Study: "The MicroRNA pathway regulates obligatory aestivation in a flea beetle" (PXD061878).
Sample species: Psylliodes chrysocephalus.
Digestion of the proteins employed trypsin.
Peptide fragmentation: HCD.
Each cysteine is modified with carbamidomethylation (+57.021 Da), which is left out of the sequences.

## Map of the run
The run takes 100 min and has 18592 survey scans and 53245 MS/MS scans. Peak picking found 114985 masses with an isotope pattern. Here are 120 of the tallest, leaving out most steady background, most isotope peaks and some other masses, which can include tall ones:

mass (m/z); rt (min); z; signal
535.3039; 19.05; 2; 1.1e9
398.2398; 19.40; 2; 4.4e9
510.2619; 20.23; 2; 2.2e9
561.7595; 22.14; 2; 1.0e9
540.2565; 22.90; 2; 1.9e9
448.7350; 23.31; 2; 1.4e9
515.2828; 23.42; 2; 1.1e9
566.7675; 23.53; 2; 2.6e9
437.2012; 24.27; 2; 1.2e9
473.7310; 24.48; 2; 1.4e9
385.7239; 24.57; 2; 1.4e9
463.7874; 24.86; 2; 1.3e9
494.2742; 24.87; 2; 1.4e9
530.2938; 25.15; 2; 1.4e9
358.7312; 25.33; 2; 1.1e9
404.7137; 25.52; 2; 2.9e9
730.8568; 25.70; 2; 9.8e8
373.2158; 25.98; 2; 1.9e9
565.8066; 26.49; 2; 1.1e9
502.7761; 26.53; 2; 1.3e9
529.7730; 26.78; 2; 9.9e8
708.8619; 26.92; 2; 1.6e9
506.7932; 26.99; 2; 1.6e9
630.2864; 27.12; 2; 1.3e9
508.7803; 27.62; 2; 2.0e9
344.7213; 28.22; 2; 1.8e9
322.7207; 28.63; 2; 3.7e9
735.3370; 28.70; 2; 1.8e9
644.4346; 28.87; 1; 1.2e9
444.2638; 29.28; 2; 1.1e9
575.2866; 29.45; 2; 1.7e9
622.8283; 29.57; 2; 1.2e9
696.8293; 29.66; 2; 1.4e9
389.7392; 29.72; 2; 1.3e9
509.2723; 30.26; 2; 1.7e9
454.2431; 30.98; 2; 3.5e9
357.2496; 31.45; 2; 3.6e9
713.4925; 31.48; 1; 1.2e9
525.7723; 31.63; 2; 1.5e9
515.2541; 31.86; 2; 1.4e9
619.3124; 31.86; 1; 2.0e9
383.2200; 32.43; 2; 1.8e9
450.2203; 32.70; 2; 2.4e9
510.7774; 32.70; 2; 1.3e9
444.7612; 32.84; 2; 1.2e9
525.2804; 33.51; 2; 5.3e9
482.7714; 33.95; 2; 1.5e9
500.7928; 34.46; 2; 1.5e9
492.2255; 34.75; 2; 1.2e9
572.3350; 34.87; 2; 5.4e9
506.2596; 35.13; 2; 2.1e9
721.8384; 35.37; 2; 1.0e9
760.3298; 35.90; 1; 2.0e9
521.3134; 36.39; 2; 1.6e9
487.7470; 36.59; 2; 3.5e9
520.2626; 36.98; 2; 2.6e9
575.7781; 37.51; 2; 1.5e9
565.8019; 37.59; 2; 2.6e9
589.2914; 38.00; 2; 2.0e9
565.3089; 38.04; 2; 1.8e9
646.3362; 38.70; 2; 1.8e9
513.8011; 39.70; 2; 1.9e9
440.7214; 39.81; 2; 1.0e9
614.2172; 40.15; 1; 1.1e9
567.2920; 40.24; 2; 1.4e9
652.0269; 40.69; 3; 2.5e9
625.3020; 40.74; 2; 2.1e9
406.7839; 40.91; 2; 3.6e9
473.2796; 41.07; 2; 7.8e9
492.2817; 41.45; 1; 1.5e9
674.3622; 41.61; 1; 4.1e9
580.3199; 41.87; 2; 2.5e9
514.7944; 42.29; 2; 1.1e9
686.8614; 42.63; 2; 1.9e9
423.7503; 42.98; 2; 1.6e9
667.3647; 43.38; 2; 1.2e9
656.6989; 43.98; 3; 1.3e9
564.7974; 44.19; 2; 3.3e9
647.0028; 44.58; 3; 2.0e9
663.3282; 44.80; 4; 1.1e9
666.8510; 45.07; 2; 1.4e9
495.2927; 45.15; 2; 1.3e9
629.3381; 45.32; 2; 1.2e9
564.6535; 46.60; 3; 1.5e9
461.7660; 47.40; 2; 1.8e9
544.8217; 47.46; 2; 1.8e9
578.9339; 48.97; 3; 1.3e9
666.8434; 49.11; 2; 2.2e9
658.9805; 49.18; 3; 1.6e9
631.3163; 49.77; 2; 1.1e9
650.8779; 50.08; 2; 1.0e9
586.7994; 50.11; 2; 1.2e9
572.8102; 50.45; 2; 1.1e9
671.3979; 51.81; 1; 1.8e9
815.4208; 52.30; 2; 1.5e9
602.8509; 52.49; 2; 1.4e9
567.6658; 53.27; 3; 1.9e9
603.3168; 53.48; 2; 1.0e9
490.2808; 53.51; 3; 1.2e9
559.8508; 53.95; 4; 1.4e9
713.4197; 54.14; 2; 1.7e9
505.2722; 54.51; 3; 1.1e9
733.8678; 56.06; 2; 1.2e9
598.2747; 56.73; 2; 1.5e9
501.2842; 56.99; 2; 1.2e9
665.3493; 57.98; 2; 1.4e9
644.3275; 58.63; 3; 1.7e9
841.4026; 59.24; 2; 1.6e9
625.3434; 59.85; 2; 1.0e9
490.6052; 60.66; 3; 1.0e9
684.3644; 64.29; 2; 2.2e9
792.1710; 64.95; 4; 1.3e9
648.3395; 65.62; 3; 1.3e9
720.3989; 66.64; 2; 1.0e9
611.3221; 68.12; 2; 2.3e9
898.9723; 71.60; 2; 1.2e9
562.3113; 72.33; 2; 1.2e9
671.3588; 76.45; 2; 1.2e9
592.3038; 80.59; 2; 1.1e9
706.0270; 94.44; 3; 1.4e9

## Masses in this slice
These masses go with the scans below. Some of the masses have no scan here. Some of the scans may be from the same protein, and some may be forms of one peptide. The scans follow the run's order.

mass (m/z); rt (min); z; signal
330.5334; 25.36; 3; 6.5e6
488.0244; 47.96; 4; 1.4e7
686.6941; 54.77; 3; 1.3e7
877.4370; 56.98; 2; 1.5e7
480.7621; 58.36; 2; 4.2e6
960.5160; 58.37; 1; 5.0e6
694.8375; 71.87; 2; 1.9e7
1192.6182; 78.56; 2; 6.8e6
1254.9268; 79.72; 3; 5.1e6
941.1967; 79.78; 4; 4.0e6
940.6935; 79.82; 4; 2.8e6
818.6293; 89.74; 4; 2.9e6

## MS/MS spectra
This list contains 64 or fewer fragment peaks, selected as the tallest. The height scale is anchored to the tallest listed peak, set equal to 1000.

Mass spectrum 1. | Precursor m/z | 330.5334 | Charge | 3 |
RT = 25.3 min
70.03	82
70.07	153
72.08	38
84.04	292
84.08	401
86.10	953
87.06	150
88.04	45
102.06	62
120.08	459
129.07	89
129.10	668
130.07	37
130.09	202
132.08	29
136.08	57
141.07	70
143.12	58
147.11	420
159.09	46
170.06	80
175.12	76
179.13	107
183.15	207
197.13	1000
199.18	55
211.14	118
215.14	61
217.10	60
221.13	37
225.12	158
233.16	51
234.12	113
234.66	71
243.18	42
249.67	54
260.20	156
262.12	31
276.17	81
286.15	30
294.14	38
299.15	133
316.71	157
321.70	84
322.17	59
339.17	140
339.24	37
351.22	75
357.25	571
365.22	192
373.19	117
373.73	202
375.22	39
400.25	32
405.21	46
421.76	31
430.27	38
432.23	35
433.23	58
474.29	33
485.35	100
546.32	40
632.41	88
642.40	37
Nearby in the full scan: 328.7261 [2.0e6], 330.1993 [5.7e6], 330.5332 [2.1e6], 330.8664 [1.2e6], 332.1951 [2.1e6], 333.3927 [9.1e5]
Labelled peaks: 70.07 [Imm-P] | 84.04 [Imm-E-H2O] | 84.08 [Imm-K-NH3] | 86.10 [Imm-L/I] | 87.06 [Imm-N] | 102.06 [a1] | 120.08 [Imm-F] | 129.10 [y1-H2O] | 130.09 [y1-NH3] | 147.11 [y1] | 179.13 [y3++] | 183.15 [internal PL-CO] | 211.14 [internal PL] | 215.14 [a2] | 225.12 [b2-H2O] | 234.12 [internal NF-CO] | 234.66 [y4-NH3++] | 243.18 [y4++] | 260.20 [y2] | 262.12 [internal NF] | 276.17 [internal FK] | 316.71 [y5++] | 339.17 [b3-H2O] | 339.24 [y3-H2O] | 357.25 [y3] | 365.22 [y6-NH3++] | 373.73 [y6++] | 421.76 [y7-NH3++] | 430.27 [y7++] | 485.35 [y4] | 632.41 [y5]
ID: ELNFKPLK via the M+1 peak
Confidence: very high
Protein: E1 ubiquitin-activating enzyme (PSYICH_LOCUS677, A0A9P0CED6)

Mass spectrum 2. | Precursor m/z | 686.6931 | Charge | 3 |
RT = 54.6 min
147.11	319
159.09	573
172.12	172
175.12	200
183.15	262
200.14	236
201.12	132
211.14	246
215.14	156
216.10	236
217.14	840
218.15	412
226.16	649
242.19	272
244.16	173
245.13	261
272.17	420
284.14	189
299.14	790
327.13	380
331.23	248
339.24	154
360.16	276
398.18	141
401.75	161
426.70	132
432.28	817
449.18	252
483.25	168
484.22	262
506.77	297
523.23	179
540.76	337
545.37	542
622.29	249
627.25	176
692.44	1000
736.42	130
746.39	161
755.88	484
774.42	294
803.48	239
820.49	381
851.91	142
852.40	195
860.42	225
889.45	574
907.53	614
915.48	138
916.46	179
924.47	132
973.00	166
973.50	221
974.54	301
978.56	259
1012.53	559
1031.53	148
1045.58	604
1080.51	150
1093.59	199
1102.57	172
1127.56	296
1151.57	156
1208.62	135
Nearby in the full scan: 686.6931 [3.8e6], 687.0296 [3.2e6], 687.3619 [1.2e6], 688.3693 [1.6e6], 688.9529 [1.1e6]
Labelled peaks: 147.11 [y1] | 159.09 [Imm-W] | 183.15 [a2] | 200.14 [y2-H2O] | 201.12 [y2-NH3] | 211.14 [b2] | 215.14 [internal IT] | 216.10 [internal SQ] | 218.15 [y2] | 226.16 [internal PK] | 284.14 [internal PW] | 331.23 [y3] | 339.24 [b3] | 401.75 [y7-H2O++] | 432.28 [y4] | 483.25 [b8++] | 540.76 [b9++] | 545.37 [y5] | 627.25 [internal PWNND] | 692.44 [y6] | 736.42 [b6] | 803.48 [y7-NH3] | 820.49 [y7] | 851.91 [y15-NH3++] | 860.42 [y15++] | 907.53 [y8] | 924.47 [y16++] | 973.00 [y17++] | 973.50 [y17++ isotope] | 978.56 [y9] | 1080.51 [b9] | 1093.59 [y10] | 1208.62 [y11]
ID: LPKPWNNDDASQFITLAK
Confidence: very high
Protein: E1 ubiquitin-activating enzyme (PSYICH_LOCUS677, A0A9P0CED6)

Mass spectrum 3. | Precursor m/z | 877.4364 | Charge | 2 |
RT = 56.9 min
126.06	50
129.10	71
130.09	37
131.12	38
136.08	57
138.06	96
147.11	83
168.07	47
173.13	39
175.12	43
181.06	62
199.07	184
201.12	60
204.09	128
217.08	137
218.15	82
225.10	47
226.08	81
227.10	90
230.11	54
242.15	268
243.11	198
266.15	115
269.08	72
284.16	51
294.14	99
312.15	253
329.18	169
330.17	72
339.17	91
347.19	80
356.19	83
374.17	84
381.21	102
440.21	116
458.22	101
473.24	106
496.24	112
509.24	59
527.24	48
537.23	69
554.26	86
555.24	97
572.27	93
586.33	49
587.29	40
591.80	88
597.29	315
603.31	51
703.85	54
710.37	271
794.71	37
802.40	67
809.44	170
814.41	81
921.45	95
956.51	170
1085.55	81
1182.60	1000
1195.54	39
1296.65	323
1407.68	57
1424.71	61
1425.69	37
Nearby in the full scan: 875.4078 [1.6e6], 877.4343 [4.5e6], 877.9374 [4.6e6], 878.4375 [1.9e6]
Labelled peaks: 129.10 [y1-H2O] | 130.09 [y1-NH3] | 136.08 [Imm-Y] | 147.11 [y1] | 199.07 [b2-H2O] | 201.12 [y2-NH3] | 217.08 [b2] | 218.15 [y2] | 227.10 [internal PE] | 242.15 [internal LQ] | 243.11 [internal QN] | 312.15 [b3-H2O] | 329.18 [internal SLQ] | 330.17 [b3] | 356.19 [internal LQN] | 374.17 [internal PEF] | 381.21 [y3] | 440.21 [b4-H2O] | 458.22 [b4] | 473.24 [internal PEFV] | 496.24 [y4] | 554.26 [b5-H2O] | 555.24 [b5-NH3] | 572.27 [b5] | 586.33 [internal PEFVI] | 591.80 [y10++] | 597.29 [y5] | 703.85 [y12-H2O++] | 710.37 [y6] | 809.44 [y7] | 956.51 [y8] | 1085.55 [y9] | 1182.60 [y10] | 1296.65 [y11] | 1407.68 [y12-NH3] | 1424.71 [y12]
ID: ESLQNPEFVITDYAK
Confidence: very high
Protein: E1 ubiquitin-activating enzyme (PSYICH_LOCUS677, A0A9P0CED6)

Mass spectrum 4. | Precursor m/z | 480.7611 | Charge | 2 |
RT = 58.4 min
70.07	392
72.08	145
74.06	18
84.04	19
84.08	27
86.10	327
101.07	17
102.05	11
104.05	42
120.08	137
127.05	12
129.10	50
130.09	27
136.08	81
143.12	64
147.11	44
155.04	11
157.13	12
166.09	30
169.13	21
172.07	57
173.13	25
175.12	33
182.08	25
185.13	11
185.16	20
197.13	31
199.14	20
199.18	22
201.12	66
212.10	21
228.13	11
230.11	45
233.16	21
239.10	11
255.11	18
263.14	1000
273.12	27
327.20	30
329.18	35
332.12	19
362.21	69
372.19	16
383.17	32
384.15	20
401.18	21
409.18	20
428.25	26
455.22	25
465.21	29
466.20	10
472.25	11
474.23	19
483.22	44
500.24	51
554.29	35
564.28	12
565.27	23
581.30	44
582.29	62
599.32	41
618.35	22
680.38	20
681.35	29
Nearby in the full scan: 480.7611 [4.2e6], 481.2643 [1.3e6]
Labelled peaks: 70.07 [Imm-P] | 72.08 [Imm-V] | 74.06 [Imm-T] | 84.04 [Imm-Q-NH3] | 101.07 [Imm-Q] | 120.08 [Imm-F] | 155.04 [b2-NH3] | 166.09 [y1] | 169.13 [internal VP-CO] | 172.07 [b2] | 197.13 [internal VP] | 199.14 [internal VV] | 212.10 [internal TQ-H2O] | 228.13 [internal QV] | 230.11 [internal TQ] | 255.11 [b3-H2O] | 263.14 [y2] | 273.12 [b3] | 327.20 [internal QVV] | 329.18 [internal TQV] | 362.21 [y3] | 383.17 [b4-H2O] | 384.15 [b4-NH3] | 401.18 [b4] | 428.25 [internal TQVV] | 472.25 [precursor-NH3++] | 483.22 [b5-NH3] | 500.24 [b5] | 581.30 [b6-H2O] | 582.29 [b6-NH3] | 599.32 [b6] | 680.38 [b7-H2O] | 681.35 [b7-NH3]
ID: GNTQVVVPF
Confidence: very high
Protein: E1 ubiquitin-activating enzyme (PSYICH_LOCUS677, A0A9P0CED6)

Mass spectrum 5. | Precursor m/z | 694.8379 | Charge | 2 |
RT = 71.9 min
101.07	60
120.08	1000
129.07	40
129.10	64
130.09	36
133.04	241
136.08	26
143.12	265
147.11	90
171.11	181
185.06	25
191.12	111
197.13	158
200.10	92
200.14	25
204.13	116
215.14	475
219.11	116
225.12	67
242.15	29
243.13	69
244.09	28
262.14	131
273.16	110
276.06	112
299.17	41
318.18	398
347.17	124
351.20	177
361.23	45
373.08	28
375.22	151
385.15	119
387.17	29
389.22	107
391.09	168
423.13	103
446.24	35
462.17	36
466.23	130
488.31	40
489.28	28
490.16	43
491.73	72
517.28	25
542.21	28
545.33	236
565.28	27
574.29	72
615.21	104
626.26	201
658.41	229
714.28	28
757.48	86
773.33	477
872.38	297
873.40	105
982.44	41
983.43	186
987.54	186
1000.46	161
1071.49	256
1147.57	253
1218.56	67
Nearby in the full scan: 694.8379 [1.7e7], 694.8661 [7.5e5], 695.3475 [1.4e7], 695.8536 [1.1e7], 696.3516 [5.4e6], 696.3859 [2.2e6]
Labelled peaks: 101.07 [Imm-Q] | 120.08 [Imm-F] | 129.10 [y1-H2O] | 130.09 [y1-NH3] | 133.04 [Imm-C(cam)] | 143.12 [a2] | 147.11 [y1] | 171.11 [b2] | 191.12 [internal FA-CO] | 200.10 [internal AQ] | 204.13 [y2] | 219.11 [internal FA] | 276.06 [internal CD] | 299.17 [internal AQV] | 318.18 [b3] | 347.17 [internal FAQ] | 351.20 [y3] | 361.23 [a4] | 387.17 [y6++] | 389.22 [b4] | 423.13 [internal FCD] | 446.24 [internal FAQV] | 466.23 [y4] | 489.28 [a5] | 491.73 [y8-H2O++] | 517.28 [b5] | 626.26 [y5] | 773.33 [y6] | 982.44 [y8-H2O] | 983.43 [y8-NH3] | 1000.46 [y8] | 1071.49 [y9] | 1218.56 [y10]
ID: GLFAQVFCDFGK
Confidence: very high
Protein: E1 ubiquitin-activating enzyme (PSYICH_LOCUS677, A0A9P0CED6)
Probably mixed in: EICDDVLGLLDK [z=2] - 243.13 [b2] | 262.14 [y2] | 375.22 [y3] | 488.31 [y4] | 545.33 [y5] | 658.41 [y6] | 757.48 [y7] | 987.54 [y9] | 1147.57 [y10]

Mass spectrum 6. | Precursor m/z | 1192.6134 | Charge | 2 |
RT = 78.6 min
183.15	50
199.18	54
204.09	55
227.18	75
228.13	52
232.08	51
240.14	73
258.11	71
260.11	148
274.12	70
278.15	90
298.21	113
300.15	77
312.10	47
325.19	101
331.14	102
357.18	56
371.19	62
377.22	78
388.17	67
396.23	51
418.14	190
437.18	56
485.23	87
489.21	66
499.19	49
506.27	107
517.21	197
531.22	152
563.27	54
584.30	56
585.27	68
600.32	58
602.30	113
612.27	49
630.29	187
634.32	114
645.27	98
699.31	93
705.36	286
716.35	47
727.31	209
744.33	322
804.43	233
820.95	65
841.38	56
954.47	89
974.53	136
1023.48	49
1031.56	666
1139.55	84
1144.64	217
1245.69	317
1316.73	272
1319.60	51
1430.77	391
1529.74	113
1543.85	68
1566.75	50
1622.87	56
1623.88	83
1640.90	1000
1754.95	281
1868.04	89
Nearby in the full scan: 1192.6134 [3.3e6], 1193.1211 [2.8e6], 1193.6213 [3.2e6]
Labelled peaks: 228.13 [internal LN] | 232.08 [internal CA] | 258.11 [internal QE] | 260.11 [b2] | 278.15 [y2] | 300.15 [internal GEL] | 325.19 [internal LNP] | 331.14 [b3] | 357.18 [internal ELN] | 377.22 [y3] | 388.17 [b4] | 418.14 [internal CAGE] | 506.27 [y4] | 517.21 [b5] | 602.30 [a6] | 630.29 [b6] | 634.32 [y5] | 705.36 [y6] | 727.31 [b7-NH3] | 744.33 [b7] | 804.43 [y7] | 820.95 [y16++] | 954.47 [b9] | 974.53 [y9] | 1031.56 [y10] | 1139.55 [b11] | 1144.64 [y11] | 1245.69 [y12] | 1316.73 [y13] | 1430.77 [y14] | 1543.85 [y15] | 1623.88 [y16-NH3] | 1640.90 [y16] | 1754.95 [y17] | 1868.04 [y18]
ID: VCAGELNPINATIGGIVAQEVMK
Confidence: high
Protein: E1 ubiquitin-activating enzyme (PSYICH_LOCUS677, A0A9P0CED6)

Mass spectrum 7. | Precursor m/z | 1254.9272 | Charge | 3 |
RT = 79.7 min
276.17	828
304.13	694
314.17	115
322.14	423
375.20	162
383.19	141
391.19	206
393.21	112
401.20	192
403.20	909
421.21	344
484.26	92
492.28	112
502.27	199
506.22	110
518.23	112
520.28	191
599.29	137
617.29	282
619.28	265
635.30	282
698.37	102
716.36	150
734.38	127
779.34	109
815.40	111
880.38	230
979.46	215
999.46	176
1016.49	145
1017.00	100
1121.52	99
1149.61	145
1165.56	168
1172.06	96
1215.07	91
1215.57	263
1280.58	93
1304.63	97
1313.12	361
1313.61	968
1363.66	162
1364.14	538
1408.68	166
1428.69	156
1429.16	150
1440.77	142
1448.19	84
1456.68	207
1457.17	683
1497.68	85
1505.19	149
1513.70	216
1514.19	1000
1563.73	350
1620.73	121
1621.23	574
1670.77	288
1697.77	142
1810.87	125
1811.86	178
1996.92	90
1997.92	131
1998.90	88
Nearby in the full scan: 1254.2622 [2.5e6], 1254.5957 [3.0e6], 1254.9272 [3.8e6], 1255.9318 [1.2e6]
Labelled peaks: 276.17 [y2] | 304.13 [b3-H2O] | 314.17 [internal VVD] | 322.14 [b3] | 391.19 [y3] | 393.21 [a4] | 401.20 [internal SVVD] | 403.20 [b4-H2O] | 421.21 [b4] | 492.28 [a5] | 502.27 [b5-H2O] | 506.22 [y4] | 520.28 [b5] | 617.29 [b6-H2O] | 635.30 [b6] | 716.36 [b7-H2O] | 734.38 [b7] | 779.34 [y6] | 880.38 [y7] | 979.46 [y8] | 1165.56 [y10] | 1215.07 [y22++] | 1215.57 [b12-H2O] | 1280.58 [y11] | 1304.63 [y24-NH3++] | 1313.12 [y24++] | 1313.61 [y24++ isotope] | 1363.66 [y25++] | 1408.68 [y12] | 1448.19 [y27-NH3++] | 1456.68 [y27++] | 1457.17 [y27++ isotope] | 1505.19 [y28-H2O++] | 1514.19 [y28++] | 1563.73 [y29++] | 1621.23 [y30++] | 1670.77 [y31++] | 1697.77 [y15] | 1810.87 [y16] | 1811.86 [y16 isotope] | 1996.92 [y18] | 1997.92 [y18 isotope]
ID: SFSVVDVN[+0.9840]GETPVSTMIADISSDKDSVVTCIDDTR via the M+2 peak
Confidence: low
Other candidates: SFSVVDVNGETPVSTMIADISSDKDSVVTCIDDTR via the M+3 peak (very low)
A deamidated peptide is hard to tell from a heavier isotope of the unmodified one.
Protein: E1 ubiquitin-activating enzyme (PSYICH_LOCUS677, A0A9P0CED6)

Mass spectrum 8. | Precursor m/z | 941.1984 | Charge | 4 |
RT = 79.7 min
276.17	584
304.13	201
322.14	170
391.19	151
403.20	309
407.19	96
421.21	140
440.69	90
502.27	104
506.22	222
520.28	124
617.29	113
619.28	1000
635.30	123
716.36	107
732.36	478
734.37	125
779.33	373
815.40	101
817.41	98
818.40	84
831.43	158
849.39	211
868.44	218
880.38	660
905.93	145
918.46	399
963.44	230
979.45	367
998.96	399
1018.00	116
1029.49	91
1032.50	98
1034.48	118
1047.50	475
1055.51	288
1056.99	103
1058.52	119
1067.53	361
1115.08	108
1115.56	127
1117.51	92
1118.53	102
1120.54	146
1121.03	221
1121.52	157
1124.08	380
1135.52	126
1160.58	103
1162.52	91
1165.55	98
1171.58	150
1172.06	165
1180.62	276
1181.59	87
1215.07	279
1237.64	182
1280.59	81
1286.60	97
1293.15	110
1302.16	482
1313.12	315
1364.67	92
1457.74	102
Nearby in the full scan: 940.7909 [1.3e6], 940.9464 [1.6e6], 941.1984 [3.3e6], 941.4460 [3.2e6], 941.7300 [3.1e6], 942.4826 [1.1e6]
Labelled peaks: 276.17 [y2] | 304.13 [b3-H2O] | 322.14 [b3] | 391.19 [y3] | 403.20 [b4-H2O] | 421.21 [b4] | 440.69 [y7++] | 502.27 [b5-H2O] | 506.22 [y4] | 520.28 [b5] | 617.29 [b6-H2O] | 635.30 [b6] | 716.36 [b7-H2O] | 734.37 [b7] | 779.33 [y6] | 849.39 [y15++] | 880.38 [y7] | 905.93 [y16++] | 963.44 [y17++] | 979.45 [y8] | 998.96 [y18++] | 1034.48 [b10] | 1055.51 [y19++] | 1117.51 [b11-H2O] | 1121.03 [y20++] | 1135.52 [b11] | 1165.55 [y10] | 1215.07 [y22++] | 1280.59 [y11] | 1313.12 [y24++]
ID: SFSVVDVNGETPVSTMIADISSDKDSVVTCIDDTR via the M+2 peak
Confidence: very high
Protein: E1 ubiquitin-activating enzyme (PSYICH_LOCUS677, A0A9P0CED6)

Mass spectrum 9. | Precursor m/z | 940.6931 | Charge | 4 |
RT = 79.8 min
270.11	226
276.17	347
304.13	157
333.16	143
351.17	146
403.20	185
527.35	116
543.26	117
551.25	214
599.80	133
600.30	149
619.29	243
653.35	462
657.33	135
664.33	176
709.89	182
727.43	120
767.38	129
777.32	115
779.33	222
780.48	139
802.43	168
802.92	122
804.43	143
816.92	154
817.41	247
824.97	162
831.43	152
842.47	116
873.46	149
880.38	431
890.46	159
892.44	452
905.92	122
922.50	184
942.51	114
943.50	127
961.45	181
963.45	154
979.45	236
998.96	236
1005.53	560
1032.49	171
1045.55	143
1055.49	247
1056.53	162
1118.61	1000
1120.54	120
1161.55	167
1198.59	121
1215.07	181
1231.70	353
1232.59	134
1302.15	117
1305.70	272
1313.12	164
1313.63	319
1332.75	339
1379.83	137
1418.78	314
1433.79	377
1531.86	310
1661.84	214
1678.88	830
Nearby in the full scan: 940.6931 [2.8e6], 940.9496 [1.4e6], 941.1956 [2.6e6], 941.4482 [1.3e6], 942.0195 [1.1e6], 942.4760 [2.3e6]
Labelled peaks: 276.17 [y2] | 304.13 [b3-H2O] | 403.20 [b4-H2O] | 779.33 [y6] | 880.38 [y7] | 905.92 [y16++] | 961.45 [y8-H2O] | 963.45 [y17++] | 979.45 [y8] | 998.96 [y18++] | 1055.49 [y19++] | 1215.07 [y22++] | 1232.59 [b12] | 1313.12 [y24++] | 1313.63 [b13-H2O]
ID: SFSVVDVNGETPVSTMIADISSDKDSVVTCIDDTR
Confidence: high
Protein: E1 ubiquitin-activating enzyme (PSYICH_LOCUS677, A0A9P0CED6)

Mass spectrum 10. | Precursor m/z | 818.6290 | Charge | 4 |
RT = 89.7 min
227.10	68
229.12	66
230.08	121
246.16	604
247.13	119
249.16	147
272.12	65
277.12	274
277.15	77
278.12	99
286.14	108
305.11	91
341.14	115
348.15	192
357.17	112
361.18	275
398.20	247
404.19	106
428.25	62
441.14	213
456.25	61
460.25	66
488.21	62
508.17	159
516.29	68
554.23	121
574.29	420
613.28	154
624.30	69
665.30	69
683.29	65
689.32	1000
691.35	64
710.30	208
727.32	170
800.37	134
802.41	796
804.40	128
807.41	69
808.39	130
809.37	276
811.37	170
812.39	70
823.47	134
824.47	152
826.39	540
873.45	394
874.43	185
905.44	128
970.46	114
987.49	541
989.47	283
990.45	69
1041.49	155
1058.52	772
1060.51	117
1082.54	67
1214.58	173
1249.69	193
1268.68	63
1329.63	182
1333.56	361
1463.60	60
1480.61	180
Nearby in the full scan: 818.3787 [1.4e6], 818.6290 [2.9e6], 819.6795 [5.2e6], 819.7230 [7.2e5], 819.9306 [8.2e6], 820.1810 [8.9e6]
Labelled peaks: 227.10 [internal PE] | 229.12 [internal LD] | 230.08 [internal ND] | 246.16 [y2] | 272.12 [internal DGV] | 277.12 [internal FE] | 286.14 [internal LDG] | 348.15 [internal FEA] | 357.17 [internal ALDG] | 361.18 [y3] | 460.25 [y4] | 508.17 [internal YNDD] | 574.29 [y5] | 613.28 [b6] | 689.32 [y6] | 710.30 [b7-NH3] | 727.32 [b7] | 802.41 [y7] | 808.39 [b8-H2O] | 809.37 [b8-NH3] | 826.39 [b8] | 873.45 [y8] | 970.46 [y9-NH3] | 987.49 [y9] | 989.47 [b9] | 1041.49 [y10-NH3] | 1058.52 [y10] | 1329.63 [y13] | 1333.56 [b12] | 1463.60 [b13-NH3] | 1480.61 [b13]
ID: VGPETENVYNDDFFEALDGVANALDNVDAR via the M+2 peak
Confidence: very high
Protein: E1 ubiquitin-activating enzyme (PSYICH_LOCUS677, A0A9P0CED6)

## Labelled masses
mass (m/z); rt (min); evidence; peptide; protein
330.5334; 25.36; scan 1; ELNFKPLK via the M+1 peak; E1 ubiquitin-activating enzyme (A0A9P0CED6)
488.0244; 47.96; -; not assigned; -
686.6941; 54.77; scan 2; LPKPWNNDDASQFITLAK; E1 ubiquitin-activating enzyme (A0A9P0CED6)
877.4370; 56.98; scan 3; ESLQNPEFVITDYAK; E1 ubiquitin-activating enzyme (A0A9P0CED6)
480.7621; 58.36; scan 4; GNTQVVVPF; E1 ubiquitin-activating enzyme (A0A9P0CED6)
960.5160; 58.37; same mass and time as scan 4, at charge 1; GNTQVVVPF; E1 ubiquitin-activating enzyme (A0A9P0CED6)
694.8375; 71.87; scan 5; GLFAQVFCDFGK; E1 ubiquitin-activating enzyme (A0A9P0CED6)
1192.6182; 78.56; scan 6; VCAGELNPINATIGGIVAQEVMK; E1 ubiquitin-activating enzyme (A0A9P0CED6)
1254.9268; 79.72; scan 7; SFSVVDVN[+0.9840]GETPVSTMIADISSDKDSVVTCIDDTR via the M+2 peak (uncertain); E1 ubiquitin-activating enzyme (A0A9P0CED6)
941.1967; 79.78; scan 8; SFSVVDVNGETPVSTMIADISSDKDSVVTCIDDTR via the M+2 peak; E1 ubiquitin-activating enzyme (A0A9P0CED6)
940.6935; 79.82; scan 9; SFSVVDVNGETPVSTMIADISSDKDSVVTCIDDTR; E1 ubiquitin-activating enzyme (A0A9P0CED6)
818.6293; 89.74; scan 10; VGPETENVYNDDFFEALDGVANALDNVDAR via the M+2 peak; E1 ubiquitin-activating enzyme (A0A9P0CED6)

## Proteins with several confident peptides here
- Scans 1, 2, 3, 4, 5, 6, 7, 8, 9 and 10: 8 peptides of E1 ubiquitin-activating enzyme (PSYICH_LOCUS677, A0A9P0CED6). These scans cover residues 186-232, 293-315, 339-356, 379-401, 541-570 and 594-602 of its 1041 residues.